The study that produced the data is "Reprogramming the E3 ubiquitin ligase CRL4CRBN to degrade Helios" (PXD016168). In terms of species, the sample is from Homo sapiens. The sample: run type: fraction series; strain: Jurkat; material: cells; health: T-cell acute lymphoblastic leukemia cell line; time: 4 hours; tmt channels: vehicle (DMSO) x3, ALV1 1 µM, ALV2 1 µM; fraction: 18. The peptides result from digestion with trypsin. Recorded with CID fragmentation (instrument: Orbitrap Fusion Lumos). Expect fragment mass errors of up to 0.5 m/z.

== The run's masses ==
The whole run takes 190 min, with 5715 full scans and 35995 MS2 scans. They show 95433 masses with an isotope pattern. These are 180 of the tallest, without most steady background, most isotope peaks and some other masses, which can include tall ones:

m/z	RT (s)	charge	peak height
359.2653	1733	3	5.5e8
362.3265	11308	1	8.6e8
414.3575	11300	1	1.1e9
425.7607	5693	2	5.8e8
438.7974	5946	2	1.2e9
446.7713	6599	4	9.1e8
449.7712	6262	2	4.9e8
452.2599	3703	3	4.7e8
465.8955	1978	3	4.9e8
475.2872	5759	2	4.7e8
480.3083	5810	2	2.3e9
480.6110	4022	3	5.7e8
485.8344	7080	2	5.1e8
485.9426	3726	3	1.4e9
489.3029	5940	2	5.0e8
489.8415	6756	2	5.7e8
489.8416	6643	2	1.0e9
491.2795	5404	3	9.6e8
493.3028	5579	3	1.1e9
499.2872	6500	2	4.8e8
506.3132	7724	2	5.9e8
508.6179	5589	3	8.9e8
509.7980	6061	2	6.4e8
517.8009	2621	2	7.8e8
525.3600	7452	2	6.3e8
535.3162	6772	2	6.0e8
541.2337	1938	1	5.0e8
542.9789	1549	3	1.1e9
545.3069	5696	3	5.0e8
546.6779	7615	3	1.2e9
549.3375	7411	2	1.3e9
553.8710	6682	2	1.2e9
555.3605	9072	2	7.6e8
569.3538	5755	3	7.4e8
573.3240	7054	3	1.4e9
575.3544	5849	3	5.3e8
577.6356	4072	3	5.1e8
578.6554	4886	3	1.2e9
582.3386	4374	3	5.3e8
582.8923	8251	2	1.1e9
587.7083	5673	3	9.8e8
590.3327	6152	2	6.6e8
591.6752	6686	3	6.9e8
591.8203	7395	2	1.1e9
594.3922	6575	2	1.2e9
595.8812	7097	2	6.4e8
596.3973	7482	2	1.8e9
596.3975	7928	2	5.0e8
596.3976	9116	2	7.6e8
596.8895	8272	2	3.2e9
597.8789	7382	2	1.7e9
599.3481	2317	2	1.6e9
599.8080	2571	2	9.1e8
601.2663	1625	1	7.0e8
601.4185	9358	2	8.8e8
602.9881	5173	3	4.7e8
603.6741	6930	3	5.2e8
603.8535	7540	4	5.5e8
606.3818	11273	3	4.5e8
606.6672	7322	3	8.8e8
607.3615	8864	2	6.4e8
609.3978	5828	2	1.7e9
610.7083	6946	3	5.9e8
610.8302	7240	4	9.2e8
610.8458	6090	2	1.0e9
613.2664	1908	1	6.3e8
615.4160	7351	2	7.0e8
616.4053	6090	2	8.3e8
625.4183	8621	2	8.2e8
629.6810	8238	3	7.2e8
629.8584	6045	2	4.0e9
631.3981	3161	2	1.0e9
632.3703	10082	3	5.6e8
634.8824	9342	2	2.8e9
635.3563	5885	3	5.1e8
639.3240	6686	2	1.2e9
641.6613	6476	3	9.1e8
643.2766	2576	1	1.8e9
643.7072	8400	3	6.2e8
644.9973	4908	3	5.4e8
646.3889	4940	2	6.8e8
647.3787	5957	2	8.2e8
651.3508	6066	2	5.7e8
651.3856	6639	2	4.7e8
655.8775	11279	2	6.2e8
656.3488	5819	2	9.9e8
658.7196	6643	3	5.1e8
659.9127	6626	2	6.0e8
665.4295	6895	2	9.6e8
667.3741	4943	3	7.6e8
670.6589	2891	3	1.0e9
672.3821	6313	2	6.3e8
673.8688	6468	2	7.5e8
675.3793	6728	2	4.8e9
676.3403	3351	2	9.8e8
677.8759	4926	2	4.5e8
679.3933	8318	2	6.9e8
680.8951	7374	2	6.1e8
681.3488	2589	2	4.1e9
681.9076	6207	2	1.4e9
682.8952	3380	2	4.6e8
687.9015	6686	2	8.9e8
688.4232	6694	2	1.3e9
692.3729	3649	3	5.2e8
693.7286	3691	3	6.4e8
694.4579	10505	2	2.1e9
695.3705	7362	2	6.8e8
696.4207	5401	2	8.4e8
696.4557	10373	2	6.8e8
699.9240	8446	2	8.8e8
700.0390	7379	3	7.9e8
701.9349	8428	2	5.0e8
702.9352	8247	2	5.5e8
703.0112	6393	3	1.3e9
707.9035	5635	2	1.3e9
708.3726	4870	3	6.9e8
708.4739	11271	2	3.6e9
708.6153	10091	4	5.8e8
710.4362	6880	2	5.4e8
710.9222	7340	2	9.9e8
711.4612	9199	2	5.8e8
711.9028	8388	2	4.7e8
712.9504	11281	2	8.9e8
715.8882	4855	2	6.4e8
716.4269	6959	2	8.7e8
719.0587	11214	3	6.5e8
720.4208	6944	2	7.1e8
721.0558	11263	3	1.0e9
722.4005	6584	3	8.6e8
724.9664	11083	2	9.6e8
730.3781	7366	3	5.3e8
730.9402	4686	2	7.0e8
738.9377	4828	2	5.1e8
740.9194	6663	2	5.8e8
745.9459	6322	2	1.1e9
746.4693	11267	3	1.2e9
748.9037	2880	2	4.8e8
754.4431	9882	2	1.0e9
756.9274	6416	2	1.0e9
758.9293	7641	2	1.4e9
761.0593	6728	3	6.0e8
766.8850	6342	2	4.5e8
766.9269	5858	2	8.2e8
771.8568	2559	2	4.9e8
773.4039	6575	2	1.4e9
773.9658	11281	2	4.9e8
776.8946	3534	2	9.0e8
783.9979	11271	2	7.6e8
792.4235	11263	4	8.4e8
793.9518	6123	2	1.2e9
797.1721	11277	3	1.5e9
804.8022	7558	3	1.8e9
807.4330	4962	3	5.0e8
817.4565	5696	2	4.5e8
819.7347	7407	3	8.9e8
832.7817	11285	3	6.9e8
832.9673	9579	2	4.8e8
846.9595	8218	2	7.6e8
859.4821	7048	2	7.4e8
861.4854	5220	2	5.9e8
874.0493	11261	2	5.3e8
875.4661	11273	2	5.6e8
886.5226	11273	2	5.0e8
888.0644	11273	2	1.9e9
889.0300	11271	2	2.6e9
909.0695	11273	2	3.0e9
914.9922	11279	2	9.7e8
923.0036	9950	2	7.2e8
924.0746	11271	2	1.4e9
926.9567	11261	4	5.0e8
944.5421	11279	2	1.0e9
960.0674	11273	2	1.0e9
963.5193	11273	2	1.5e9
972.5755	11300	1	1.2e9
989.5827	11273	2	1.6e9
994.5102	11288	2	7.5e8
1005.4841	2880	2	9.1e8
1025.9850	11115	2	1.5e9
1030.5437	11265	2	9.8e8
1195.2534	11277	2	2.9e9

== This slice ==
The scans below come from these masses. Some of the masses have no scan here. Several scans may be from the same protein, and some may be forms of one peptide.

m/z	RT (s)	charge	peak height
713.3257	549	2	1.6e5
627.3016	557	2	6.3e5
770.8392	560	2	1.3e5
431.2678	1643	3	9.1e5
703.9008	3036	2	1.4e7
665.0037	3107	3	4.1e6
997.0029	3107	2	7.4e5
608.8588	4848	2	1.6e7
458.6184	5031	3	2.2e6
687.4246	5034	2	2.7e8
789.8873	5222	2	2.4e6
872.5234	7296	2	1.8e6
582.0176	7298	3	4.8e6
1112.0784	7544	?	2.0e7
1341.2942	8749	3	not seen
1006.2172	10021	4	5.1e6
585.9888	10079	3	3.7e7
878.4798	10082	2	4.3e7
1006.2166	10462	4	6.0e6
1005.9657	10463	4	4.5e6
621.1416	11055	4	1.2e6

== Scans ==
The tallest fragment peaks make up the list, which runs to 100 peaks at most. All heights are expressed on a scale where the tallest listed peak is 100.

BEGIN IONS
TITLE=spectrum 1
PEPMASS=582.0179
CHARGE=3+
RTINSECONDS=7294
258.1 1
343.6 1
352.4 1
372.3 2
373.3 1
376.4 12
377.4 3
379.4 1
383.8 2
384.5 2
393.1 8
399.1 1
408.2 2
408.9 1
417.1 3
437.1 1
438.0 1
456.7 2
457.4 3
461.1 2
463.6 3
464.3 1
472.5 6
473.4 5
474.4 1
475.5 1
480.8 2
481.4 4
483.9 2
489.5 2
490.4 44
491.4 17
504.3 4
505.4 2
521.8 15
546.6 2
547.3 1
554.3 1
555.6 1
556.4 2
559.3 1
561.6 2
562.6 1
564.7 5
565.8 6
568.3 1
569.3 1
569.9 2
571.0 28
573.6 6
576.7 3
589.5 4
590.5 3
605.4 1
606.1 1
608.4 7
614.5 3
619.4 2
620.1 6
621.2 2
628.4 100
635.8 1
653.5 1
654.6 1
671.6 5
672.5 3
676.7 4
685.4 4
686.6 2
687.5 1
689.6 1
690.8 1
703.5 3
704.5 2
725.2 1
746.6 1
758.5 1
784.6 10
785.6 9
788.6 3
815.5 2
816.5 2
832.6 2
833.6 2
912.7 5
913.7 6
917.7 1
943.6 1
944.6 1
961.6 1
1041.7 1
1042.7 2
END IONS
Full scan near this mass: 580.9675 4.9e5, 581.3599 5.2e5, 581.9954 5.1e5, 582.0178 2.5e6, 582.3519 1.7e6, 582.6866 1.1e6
Likeliest peptide: [TMT6plex]-LLNTLQENVNK[TMT6plex]
Confidence: 99%
Marked peaks:
376.4  y1
490.4  y2
589.5  y3
703.5  y4
480.8  y6^2+
671.6  b4
784.6  b5
912.7  b6
521.8  b7^2+
815.5  y5-17
377.4  y1 isotope
491.4  y2 isotope
704.5  y4 isotope

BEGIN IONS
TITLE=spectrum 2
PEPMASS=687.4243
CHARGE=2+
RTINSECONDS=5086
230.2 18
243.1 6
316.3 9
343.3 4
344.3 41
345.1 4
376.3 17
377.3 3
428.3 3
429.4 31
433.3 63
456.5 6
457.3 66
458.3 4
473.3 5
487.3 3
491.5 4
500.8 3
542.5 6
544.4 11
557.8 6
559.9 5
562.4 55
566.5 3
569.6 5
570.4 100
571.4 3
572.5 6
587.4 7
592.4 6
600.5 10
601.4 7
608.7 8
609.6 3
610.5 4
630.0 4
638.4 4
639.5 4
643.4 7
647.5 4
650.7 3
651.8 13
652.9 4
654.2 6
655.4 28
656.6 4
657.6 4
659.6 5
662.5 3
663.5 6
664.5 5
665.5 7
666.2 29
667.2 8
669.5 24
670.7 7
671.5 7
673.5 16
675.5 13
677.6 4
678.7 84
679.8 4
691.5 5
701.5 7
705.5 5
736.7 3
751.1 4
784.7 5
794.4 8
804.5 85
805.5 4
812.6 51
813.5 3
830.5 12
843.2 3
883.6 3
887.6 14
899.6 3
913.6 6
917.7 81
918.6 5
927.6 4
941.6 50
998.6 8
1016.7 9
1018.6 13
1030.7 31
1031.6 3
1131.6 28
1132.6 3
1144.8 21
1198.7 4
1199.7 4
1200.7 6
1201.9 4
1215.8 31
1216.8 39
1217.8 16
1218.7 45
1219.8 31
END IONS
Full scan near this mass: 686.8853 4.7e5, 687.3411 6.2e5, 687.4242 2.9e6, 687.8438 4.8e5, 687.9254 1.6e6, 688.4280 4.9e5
Likeliest peptide: [TMT6plex]-NIILEEGK[TMT6plex]
Confidence: 90%
Marked peaks:
376.3  y1
433.3  y2
562.4  y3
691.5  y4
804.5  y5
917.7  y6
1030.7  y7
344.3  b1
457.3  b2
570.4  b3
812.6  b5
941.6  b6
998.6  b7
544.4  y3-18
673.5  y4-18
899.6  y6-18
665.5  b4-18
316.3  a1
429.4  a2
542.5  a3
913.6  a6
678.7  precursor-18^2+
377.3  y1 isotope
458.3  b2 isotope
571.4  b3 isotope
805.5  y5 isotope
813.5  b5 isotope
918.6  y6 isotope
1031.6  y7 isotope

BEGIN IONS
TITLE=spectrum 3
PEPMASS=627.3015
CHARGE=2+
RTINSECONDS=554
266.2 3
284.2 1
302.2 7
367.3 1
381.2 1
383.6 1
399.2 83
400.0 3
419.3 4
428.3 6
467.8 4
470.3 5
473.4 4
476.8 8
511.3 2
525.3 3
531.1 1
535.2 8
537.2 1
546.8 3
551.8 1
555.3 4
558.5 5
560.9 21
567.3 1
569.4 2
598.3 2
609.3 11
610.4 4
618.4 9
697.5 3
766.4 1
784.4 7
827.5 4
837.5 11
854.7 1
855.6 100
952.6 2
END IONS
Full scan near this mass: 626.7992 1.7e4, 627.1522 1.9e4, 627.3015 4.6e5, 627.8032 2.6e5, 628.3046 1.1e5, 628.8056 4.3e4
Likeliest peptide: [TMT6plex]-GADHSSAPPAD
Confidence: 99%
Marked peaks:
302.2  y3
399.2  y4
470.3  y5
473.4  b3
610.4  b4
697.5  b5
784.4  b6
855.6  b7
428.3  b7^2+
952.6  b8
476.8  b8^2+
525.3  b9^2+
560.9  b10^2+
766.4  b6-18
837.5  b7-18
827.5  a7
618.4  precursor-18^2+
400.0  y4 isotope

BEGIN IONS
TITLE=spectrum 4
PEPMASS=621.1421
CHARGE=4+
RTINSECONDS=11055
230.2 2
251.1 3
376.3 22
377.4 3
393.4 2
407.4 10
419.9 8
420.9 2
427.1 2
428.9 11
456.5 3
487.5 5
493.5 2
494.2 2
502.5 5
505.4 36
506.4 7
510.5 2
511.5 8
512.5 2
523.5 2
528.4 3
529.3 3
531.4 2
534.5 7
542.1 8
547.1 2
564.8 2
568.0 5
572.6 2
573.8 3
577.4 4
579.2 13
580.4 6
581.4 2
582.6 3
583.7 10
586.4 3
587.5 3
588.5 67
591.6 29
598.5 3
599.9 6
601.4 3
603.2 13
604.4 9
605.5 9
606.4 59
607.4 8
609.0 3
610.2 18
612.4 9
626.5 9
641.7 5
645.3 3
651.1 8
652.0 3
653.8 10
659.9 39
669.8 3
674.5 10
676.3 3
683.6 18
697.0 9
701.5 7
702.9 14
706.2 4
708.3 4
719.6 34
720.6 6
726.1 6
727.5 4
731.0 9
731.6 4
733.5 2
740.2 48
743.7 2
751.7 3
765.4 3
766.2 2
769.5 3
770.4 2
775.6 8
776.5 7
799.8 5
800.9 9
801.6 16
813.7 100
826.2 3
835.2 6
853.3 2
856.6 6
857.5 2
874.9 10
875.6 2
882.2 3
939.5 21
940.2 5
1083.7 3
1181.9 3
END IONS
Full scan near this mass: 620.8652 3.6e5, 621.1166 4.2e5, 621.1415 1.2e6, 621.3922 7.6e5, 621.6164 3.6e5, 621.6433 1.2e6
Likeliest peptide: [TMT6plex]-LLK[TMT6plex]PTAVPSIFHLTEK[TMT6plex]
Confidence: 99%
Marked peaks:
376.3  y1
505.4  y2
606.4  y3
719.6  y4
856.6  y5
651.1  y9^2+
456.5  b2
407.4  b3^2+
1181.9  b7
591.6  b7^2+
683.6  b9^2+
740.2  b10^2+
882.2  b12^2+
588.5  b12^3+
626.5  b13^3+
659.9  b14^3+
702.9  b15^3+
701.5  y4-18
674.5  b9-18^2+
731.0  b10-18^2+
813.7  b11^2+ or b3
377.4  y1 isotope
607.4  y3 isotope
720.6  y4 isotope
857.5  y5 isotope

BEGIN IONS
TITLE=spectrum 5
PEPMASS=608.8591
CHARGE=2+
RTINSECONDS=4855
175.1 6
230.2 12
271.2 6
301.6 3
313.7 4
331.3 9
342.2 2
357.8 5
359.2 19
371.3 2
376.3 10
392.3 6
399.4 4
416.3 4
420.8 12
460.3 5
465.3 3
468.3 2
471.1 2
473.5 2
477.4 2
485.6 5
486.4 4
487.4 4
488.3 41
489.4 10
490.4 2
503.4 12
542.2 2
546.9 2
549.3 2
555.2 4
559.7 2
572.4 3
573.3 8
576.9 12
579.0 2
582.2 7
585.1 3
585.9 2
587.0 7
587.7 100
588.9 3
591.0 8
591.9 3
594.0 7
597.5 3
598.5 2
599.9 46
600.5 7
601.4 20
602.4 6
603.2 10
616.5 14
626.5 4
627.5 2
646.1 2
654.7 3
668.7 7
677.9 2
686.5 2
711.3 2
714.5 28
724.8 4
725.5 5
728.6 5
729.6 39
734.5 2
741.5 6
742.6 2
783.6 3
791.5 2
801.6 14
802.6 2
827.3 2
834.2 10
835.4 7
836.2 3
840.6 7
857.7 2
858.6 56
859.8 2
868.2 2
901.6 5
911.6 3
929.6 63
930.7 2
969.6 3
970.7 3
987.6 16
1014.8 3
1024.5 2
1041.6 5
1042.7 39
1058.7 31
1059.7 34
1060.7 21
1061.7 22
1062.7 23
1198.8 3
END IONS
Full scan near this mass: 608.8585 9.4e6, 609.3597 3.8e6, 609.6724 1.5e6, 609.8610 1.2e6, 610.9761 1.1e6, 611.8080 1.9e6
Likeliest peptide: [TMT6plex]-EELLSQIR
Confidence: 70%
Next best: [TMT6plex]-EEILSGALR (confidence 20%)
Marked peaks for the first candidate:
416.3  y3
503.4  y4
616.5  y5
729.6  y6
858.6  y7
359.2  b1
488.3  b2
601.4  b3
714.5  b4
801.6  b5
929.6  b6
1042.7  b7
399.4  y3-17
840.6  y7-18
783.6  b5-18
911.6  b6-18
331.3  a1
460.3  a2
573.3  a3
686.5  a4
901.6  a6
599.9  precursor-18^2+
489.4  b2 isotope
602.4  b3 isotope
802.6  b5 isotope
859.8  y7 isotope
930.7  b6 isotope

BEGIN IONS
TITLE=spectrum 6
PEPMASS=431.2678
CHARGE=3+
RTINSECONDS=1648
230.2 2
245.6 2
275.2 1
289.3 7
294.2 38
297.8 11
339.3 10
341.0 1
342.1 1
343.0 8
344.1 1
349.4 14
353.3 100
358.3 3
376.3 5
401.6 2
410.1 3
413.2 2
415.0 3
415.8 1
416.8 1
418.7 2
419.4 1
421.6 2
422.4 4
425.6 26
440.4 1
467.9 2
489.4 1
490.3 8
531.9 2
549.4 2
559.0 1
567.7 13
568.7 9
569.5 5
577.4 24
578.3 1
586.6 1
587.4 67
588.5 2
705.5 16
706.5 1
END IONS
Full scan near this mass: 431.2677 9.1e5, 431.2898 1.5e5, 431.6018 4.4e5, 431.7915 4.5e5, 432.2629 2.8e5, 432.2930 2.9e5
Likeliest peptide: [TMT6plex]-LPHQPGGK[TMT6plex]
Confidence: 99%
Marked peaks:
376.3  y1
490.3  y3
587.4  y4
294.2  y4^2+
577.4  b3
289.3  b3^2+
705.5  b4
353.3  b4^2+
422.4  b2-18
549.4  a3
425.6  precursor-18^3+
578.3  b3 isotope
588.5  y4 isotope
706.5  b4 isotope

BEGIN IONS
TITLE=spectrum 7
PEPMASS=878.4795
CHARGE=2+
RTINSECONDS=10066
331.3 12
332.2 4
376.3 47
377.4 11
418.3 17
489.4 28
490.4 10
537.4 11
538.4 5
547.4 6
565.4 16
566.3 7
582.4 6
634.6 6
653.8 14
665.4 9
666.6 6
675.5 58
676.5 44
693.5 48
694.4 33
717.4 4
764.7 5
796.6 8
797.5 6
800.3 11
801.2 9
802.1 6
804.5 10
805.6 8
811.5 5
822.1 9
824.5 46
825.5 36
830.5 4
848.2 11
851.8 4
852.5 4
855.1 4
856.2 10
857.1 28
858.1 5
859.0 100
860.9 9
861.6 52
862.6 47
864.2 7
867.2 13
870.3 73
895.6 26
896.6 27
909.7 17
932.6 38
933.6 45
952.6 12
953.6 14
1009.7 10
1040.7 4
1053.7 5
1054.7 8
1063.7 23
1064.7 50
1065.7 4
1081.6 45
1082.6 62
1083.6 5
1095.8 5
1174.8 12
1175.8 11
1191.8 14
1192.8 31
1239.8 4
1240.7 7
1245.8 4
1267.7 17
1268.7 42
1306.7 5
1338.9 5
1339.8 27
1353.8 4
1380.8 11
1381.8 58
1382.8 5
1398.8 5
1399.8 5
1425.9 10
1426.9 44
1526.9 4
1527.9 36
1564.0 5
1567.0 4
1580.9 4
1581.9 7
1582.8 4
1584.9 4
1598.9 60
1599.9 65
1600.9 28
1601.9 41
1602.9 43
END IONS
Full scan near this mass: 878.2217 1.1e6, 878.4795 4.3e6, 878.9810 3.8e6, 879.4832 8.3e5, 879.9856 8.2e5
Likeliest peptide: [TMT6plex]-TSFQMAGEWLK[TMT6plex]
Confidence: 99%
Marked peaks:
376.3  y1
489.4  y2
675.5  y3
804.5  y4
861.6  y5
932.6  y6
1063.7  y7
1191.8  y8
1425.9  y10
331.3  b1
418.3  b2
565.4  b3
693.5  b4
824.5  b5
895.6  b6
952.6  b7
1081.6  b8
1267.7  b9
1380.8  b10
1174.8  y8-17
547.4  b3-18
537.4  a3
665.4  a4
796.6  a5
1053.7  a8
377.4  y1 isotope
490.4  y2 isotope
566.3  b3 isotope

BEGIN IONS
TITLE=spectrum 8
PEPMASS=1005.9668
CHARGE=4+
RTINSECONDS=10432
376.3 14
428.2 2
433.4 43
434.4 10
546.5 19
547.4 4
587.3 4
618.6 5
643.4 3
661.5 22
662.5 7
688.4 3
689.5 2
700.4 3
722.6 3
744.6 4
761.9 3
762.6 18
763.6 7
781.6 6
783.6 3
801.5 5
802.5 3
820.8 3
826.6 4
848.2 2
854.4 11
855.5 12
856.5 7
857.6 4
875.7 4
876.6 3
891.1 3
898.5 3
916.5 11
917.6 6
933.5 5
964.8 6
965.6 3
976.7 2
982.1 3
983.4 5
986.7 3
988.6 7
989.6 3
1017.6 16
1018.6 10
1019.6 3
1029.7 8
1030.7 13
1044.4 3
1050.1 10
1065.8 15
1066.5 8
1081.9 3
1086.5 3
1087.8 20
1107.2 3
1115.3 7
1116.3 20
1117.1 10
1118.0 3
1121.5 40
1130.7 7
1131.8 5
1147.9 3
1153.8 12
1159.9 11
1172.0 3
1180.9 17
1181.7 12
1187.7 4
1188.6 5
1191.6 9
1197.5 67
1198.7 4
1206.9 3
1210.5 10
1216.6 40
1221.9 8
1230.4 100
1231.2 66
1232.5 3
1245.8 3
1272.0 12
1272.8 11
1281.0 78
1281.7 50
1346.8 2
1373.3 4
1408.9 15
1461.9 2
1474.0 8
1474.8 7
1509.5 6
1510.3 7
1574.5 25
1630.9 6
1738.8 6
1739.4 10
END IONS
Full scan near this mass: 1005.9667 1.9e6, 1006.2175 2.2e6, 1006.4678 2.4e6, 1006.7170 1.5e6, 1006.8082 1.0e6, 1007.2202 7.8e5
Likeliest peptide: [TMT6plex]-GADHSSAPPADGDDEEM[Oxidation]MATEVTPSAMAELTDLGK[TMT6plex]
Confidence: 65%
Next best: [TMT6plex]-GADHSSAPPADGDDEEMM[Oxidation]ATEVTPSAMAELTDLGK[TMT6plex] (confidence 35%)
Marked peaks for the first candidate:
376.3  y1
433.4  y2
546.5  y3
661.5  y4
762.6  y5
875.7  y6
1461.9  y12
982.1  y17^2+
1121.5  y19^2+
855.5  b7
761.9  b14^2+
1065.8  b19^2+
1116.3  b20^2+
1180.9  b21^2+
1230.4  b22^2+
1281.0  b23^2+
1474.0  b27^2+
986.7  y7-18
1346.8  y11-18
434.4  y2 isotope
547.4  y3 isotope
662.5  y4 isotope
763.6  y5 isotope
856.5  b7 isotope
876.6  y6 isotope

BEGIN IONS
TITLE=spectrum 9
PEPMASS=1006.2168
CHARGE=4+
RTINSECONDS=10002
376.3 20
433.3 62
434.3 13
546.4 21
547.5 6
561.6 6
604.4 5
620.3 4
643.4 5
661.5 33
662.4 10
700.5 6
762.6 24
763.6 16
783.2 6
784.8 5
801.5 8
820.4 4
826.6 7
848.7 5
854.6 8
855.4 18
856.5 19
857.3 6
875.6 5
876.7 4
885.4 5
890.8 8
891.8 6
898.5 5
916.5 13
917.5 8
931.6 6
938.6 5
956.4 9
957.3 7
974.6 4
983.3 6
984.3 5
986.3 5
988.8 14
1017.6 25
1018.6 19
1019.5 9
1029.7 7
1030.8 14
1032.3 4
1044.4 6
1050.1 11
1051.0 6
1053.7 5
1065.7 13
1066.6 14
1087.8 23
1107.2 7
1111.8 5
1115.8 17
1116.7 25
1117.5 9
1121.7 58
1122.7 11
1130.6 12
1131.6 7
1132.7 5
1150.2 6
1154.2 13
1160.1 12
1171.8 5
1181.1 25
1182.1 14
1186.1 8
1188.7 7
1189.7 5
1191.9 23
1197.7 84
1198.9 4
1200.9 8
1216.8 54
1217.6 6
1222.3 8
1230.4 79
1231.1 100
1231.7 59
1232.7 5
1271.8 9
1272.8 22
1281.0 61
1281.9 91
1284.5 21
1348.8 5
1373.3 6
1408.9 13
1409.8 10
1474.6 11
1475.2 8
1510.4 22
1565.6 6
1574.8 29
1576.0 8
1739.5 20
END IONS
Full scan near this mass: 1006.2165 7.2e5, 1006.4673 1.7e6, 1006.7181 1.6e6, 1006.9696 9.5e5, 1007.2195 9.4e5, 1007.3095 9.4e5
Likeliest peptide: [TMT6plex]-GADHSSAPPADGDDEEMM[Oxidation]ATEVTPSAMAELTDLGK[TMT6plex] via the M+1 peak
Confidence: 80%
Next best: [TMT6plex]-GADHSSAPPADGDDEEM[Oxidation]MATEVTPSAMAELTDLGK[TMT6plex] via the M+1 peak (confidence 15%)
Marked peaks for the first candidate:
376.3  y1
433.3  y2
546.4  y3
661.5  y4
762.6  y5
875.6  y6
1186.1  y20^2+
855.4  b7
826.6  b15^2+
890.8  b16^2+
956.4  b17^2+
1065.7  b19^2+
1230.4  b22^2+
1281.0  b23^2+
643.4  y4-18
1188.7  y9-18
1574.8  y28-18^2+
1271.8  b23-18^2+
434.3  y2 isotope
547.5  y3 isotope
662.4  y4 isotope

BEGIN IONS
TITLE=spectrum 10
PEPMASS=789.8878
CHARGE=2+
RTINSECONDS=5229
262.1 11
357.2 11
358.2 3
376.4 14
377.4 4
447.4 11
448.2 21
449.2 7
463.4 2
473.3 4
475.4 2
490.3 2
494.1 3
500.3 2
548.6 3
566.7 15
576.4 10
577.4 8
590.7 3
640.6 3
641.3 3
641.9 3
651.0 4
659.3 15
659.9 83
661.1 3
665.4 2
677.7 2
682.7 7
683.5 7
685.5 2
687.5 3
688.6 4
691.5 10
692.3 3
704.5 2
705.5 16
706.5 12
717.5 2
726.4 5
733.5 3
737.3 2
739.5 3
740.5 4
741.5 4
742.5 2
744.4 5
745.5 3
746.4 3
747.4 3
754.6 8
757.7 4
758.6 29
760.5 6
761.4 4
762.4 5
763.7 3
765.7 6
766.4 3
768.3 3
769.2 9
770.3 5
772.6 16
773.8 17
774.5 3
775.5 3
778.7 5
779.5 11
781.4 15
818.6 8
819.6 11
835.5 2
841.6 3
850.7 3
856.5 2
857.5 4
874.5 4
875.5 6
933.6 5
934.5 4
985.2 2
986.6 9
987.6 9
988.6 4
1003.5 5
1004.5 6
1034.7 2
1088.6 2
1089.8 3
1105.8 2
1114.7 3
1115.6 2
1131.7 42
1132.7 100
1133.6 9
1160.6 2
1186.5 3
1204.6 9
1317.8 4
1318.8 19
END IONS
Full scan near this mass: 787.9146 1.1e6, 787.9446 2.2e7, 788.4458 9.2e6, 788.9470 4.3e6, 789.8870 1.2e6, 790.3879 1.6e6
Likeliest peptide: TC[Carbamidomethyl]WPTDLEEAK[TMT6plex]
Confidence: 99%
Marked peaks:
376.4  y1
447.4  y2
576.4  y3
705.5  y4
818.6  y5
933.6  y6
1034.7  y7
1131.7  y8
566.7  y8^2+
1317.8  y9
659.3  y9^2+
262.1  b2
448.2  b3
761.4  b6
874.5  b7
1003.5  b8
1132.7  b9
687.5  y4-18
1114.7  y8-17
856.5  b7-18
377.4  y1 isotope
449.2  b3 isotope
1133.6  b9 isotope

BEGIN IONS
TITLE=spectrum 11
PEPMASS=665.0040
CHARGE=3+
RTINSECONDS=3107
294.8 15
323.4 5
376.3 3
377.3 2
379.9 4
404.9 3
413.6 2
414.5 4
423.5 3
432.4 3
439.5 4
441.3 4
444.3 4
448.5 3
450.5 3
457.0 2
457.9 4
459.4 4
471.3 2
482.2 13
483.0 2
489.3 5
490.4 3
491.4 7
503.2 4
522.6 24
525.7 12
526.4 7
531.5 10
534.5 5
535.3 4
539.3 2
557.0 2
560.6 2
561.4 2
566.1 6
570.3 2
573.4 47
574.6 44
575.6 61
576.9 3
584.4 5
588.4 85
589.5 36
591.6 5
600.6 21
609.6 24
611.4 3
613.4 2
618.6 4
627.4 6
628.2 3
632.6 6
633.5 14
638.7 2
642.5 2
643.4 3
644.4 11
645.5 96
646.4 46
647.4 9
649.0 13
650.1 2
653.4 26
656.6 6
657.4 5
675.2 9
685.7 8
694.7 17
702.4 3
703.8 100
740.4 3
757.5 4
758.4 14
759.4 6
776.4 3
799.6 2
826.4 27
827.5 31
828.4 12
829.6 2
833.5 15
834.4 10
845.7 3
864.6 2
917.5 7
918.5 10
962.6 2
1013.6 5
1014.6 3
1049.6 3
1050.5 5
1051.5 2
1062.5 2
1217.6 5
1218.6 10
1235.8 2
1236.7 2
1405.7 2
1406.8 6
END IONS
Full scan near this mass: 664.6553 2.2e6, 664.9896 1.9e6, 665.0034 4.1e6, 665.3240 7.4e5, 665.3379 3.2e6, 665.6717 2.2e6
Likeliest peptide: [TMT6plex]-DVEPSC[Carbamidomethyl]SGSSLGPDK[TMT6plex]
Confidence: 99%
Marked peaks:
376.3  y1
491.4  y2
588.4  y3
294.8  y3^2+
645.5  y4
758.4  y5
1236.7  y10
444.3  b2
573.4  b3
757.5  b5
917.5  b6
531.5  b8^2+
675.2  b11^2+
1405.7  b12
703.8  b12^2+
827.5  y6-18
1218.6  y10-18
522.6  b8-18^2+
609.6  b10-18^2+
694.7  b12-18^2+
653.4  y11-18^2+ or b4-17
589.5  y3 isotope
646.4  y4 isotope
759.4  y5 isotope
828.4  y6-18 isotope

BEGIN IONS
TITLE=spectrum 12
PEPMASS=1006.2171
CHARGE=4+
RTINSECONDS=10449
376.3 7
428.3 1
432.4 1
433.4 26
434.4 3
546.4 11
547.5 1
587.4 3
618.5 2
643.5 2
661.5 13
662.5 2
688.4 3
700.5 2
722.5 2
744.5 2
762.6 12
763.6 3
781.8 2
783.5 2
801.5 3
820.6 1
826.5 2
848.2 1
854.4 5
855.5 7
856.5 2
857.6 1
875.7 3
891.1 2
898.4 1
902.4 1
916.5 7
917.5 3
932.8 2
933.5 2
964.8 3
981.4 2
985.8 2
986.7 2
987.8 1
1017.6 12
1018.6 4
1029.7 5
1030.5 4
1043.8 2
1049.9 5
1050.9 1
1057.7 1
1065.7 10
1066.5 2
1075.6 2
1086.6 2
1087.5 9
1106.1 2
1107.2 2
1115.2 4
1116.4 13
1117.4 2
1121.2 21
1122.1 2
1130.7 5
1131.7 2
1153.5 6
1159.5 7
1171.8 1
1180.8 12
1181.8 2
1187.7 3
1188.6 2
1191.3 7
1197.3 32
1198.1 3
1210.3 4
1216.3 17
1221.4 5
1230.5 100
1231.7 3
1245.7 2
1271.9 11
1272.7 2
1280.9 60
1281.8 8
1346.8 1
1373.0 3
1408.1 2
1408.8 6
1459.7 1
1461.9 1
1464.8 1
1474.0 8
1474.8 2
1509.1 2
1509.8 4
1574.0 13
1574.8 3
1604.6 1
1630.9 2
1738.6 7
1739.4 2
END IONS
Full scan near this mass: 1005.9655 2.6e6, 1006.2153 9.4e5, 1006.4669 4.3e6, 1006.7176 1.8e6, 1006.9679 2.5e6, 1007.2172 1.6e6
Likeliest peptide: [TMT6plex]-GADHSSAPPADGDDEEM[Oxidation]MATEVTPSAMAELTDLGK[TMT6plex] via the M+1 peak
Confidence: 55%
Next best: [TMT6plex]-GADHSSAPPADGDDEEMM[Oxidation]ATEVTPSAMAELTDLGK[TMT6plex] via the M+1 peak (confidence 45%)
Marked peaks for the first candidate:
376.3  y1
433.4  y2
546.4  y3
661.5  y4
762.6  y5
875.7  y6
1121.2  y19^2+
855.5  b7
826.5  b15^2+
891.1  b16^2+
1065.7  b19^2+
1116.4  b20^2+
1180.8  b21^2+
1230.5  b22^2+
1280.9  b23^2+
1408.1  b26^2+
1474.0  b27^2+
1574.0  b29^2+
1197.3  b33^3+
744.5  y5-18
1216.3  y33-18^3+ or y33-17^3+
434.4  y2 isotope
547.5  y3 isotope
662.5  y4 isotope
763.6  y5 isotope
856.5  b7 isotope

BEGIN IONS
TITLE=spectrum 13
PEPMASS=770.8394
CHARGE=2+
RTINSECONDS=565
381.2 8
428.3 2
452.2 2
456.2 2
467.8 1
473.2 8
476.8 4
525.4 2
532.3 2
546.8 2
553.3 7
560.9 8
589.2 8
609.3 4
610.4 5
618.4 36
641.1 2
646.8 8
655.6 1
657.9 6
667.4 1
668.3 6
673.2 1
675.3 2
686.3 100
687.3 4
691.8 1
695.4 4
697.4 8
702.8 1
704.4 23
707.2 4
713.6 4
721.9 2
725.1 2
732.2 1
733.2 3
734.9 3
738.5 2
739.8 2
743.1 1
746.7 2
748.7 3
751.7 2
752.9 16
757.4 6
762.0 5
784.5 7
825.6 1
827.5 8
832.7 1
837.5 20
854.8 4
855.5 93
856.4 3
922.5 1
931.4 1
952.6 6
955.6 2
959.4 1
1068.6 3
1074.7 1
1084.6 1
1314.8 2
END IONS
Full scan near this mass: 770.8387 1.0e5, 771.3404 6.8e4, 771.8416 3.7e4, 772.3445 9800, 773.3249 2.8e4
Relative to scan 3, this peptide measures about 287.08 Da heavier. Shared peaks include scan 3's b3, b4, b5, b6, b7, b8 and b10^2+. Shifted by that mass: that scan's y3 to 589.2 (y6 here), y4 to 686.3 (y7 here), y5 to 757.4 (y8 here).
Likeliest peptide: [TMT6plex]-GADHSSAPPADGDD
Confidence: 99%
Marked peaks:
589.2  y6
686.3  y7
757.4  y8
1068.6  y11
473.2  b3
610.4  b4
697.4  b5
784.5  b6
855.5  b7
952.6  b8
560.9  b10^2+
618.4  b11^2+
704.4  b13^2+
668.3  y7-18
837.5  b7-18
827.5  a7
762.0  precursor-18^2+
687.3  y7 isotope
856.4  b7 isotope

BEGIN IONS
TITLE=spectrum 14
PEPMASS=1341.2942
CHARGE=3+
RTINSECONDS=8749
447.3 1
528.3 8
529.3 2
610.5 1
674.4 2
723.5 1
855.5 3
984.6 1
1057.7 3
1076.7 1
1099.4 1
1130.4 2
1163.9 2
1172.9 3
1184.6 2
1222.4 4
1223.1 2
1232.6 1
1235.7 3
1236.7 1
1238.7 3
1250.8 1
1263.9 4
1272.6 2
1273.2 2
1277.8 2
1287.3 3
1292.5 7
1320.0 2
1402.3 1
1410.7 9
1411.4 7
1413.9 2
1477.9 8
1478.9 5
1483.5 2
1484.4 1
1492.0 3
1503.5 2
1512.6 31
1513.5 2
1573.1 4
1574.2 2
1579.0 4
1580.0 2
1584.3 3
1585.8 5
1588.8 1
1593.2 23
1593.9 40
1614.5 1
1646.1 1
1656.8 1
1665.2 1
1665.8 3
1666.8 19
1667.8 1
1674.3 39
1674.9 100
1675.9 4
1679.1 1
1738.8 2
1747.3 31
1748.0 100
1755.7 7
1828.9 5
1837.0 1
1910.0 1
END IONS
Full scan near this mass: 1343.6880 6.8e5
Likeliest peptide: [TMT6plex]-GADHSSAPPADGDDEEMMATEVTPSAM[Oxidation]AELTDLGK[TMT6plex] via the M+1 peak
Confidence: 65%
Marked peaks:
1477.9  y12
1579.0  y13
855.5  b7
1235.7  b11
1292.5  b12
1172.9  b21^2+
528.3  y3-18
529.3  y3-18 isotope
1236.7  b11 isotope
1478.9  y12 isotope
1580.0  y13 isotope

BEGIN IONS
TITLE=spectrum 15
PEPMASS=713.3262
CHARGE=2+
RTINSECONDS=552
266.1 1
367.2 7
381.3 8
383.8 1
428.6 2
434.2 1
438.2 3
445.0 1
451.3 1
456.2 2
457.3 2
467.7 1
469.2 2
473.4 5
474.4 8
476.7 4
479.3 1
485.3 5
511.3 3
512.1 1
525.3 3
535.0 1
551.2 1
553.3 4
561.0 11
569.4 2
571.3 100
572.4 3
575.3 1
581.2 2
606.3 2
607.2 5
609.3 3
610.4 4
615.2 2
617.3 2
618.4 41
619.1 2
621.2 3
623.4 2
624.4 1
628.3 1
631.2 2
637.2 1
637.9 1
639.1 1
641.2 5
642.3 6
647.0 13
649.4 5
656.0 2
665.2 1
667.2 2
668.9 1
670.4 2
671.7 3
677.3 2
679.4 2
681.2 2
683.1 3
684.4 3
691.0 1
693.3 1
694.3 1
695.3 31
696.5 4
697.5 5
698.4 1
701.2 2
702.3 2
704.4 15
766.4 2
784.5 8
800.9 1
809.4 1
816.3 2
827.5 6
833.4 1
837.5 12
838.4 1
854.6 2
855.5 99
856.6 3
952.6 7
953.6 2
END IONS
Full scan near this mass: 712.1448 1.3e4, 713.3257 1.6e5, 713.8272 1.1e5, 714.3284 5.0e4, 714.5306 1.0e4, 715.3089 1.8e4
Compared with scan 13, the neutral mass is about 115.03 Da lighter. Shared peaks include that scan's b3, b4, b5, b6, b7, b8, b10^2+ and b11^2+. Shifted by that mass, divided by the ion's charge: that scan's b13^2+ to 647.0 (b12^2+ here), y6 to 474.4 (y5 here), y7 to 571.3 (y6 here), y8 to 642.3 (y7 here).
Likeliest peptide: [TMT6plex]-GADHSSAPPADGD
Confidence: 99%
Marked peaks:
474.4  y5
571.3  y6
642.3  y7
473.4  b3
610.4  b4
697.5  b5
784.5  b6
855.5  b7
952.6  b8
561.0  b10^2+
618.4  b11^2+
647.0  b12^2+
553.3  y6-18
837.5  b7-18
827.5  a7
704.4  precursor-18^2+
572.4  y6 isotope
698.4  b5 isotope
838.4  b7-18 isotope
856.6  b7 isotope

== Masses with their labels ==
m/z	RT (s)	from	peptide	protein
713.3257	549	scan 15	[TMT6plex]-GADHSSAPPADGD	XPO5
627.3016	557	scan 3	[TMT6plex]-GADHSSAPPAD	XPO5
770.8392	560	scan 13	[TMT6plex]-GADHSSAPPADGDD	XPO5
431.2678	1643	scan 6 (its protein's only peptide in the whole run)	[TMT6plex]-LPHQPGGK[TMT6plex]	FMC1 (rests on one peptide)
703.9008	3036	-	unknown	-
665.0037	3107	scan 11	[TMT6plex]-DVEPSC[Carbamidomethyl]SGSSLGPDK[TMT6plex]	THAP4
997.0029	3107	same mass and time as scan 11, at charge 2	[TMT6plex]-DVEPSC[Carbamidomethyl]SGSSLGPDK[TMT6plex]	THAP4
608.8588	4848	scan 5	[TMT6plex]-EELLSQIR (uncertain)	-
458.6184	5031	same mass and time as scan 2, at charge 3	[TMT6plex]-NIILEEGK[TMT6plex]	CFL1
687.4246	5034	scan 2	[TMT6plex]-NIILEEGK[TMT6plex]	CFL1
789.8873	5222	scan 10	TC[Carbamidomethyl]WPTDLEEAK[TMT6plex]	XPO5
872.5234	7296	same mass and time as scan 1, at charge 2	[TMT6plex]-LLNTLQENVNK[TMT6plex]	XPO5
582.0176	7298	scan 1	[TMT6plex]-LLNTLQENVNK[TMT6plex]	XPO5
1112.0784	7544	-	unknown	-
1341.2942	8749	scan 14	[TMT6plex]-GADHSSAPPADGDDEEMMATEVTPSAM[Oxidation]AELTDLGK[TMT6plex] via the M+1 peak (uncertain)	XPO5, if the peptide is right
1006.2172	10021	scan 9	[TMT6plex]-GADHSSAPPADGDDEEMM[Oxidation]ATEVTPSAMAELTDLGK[TMT6plex] via the M+1 peak (site uncertain)	XPO5
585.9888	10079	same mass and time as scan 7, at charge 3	[TMT6plex]-TSFQMAGEWLK[TMT6plex]	XPO5
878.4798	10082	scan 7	[TMT6plex]-TSFQMAGEWLK[TMT6plex]	XPO5
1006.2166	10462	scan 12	[TMT6plex]-GADHSSAPPADGDDEEM[Oxidation]MATEVTPSAMAELTDLGK[TMT6plex] via the M+1 peak (site uncertain)	XPO5
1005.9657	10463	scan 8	[TMT6plex]-GADHSSAPPADGDDEEM[Oxidation]MATEVTPSAMAELTDLGK[TMT6plex] (site uncertain)	XPO5
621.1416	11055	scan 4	[TMT6plex]-LLK[TMT6plex]PTAVPSIFHLTEK[TMT6plex]	THAP4

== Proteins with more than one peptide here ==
- Scans 1, 3, 7, 8, 9, 10, 12, 13 and 15: 7 peptides of Exportin-5 (XPO5, Q9HAV4). These scans cover residues 193-203, 457-467, 735-745 and 982-1016 of its 1204 residues. Scan 14 may belong here too.
- Scans 4 and 11: 2 peptides of Peroxynitrite isomerase THAP4 (THAP4, Q8WY91). These scans cover residues 75-90 and 264-278 of its 577 residues.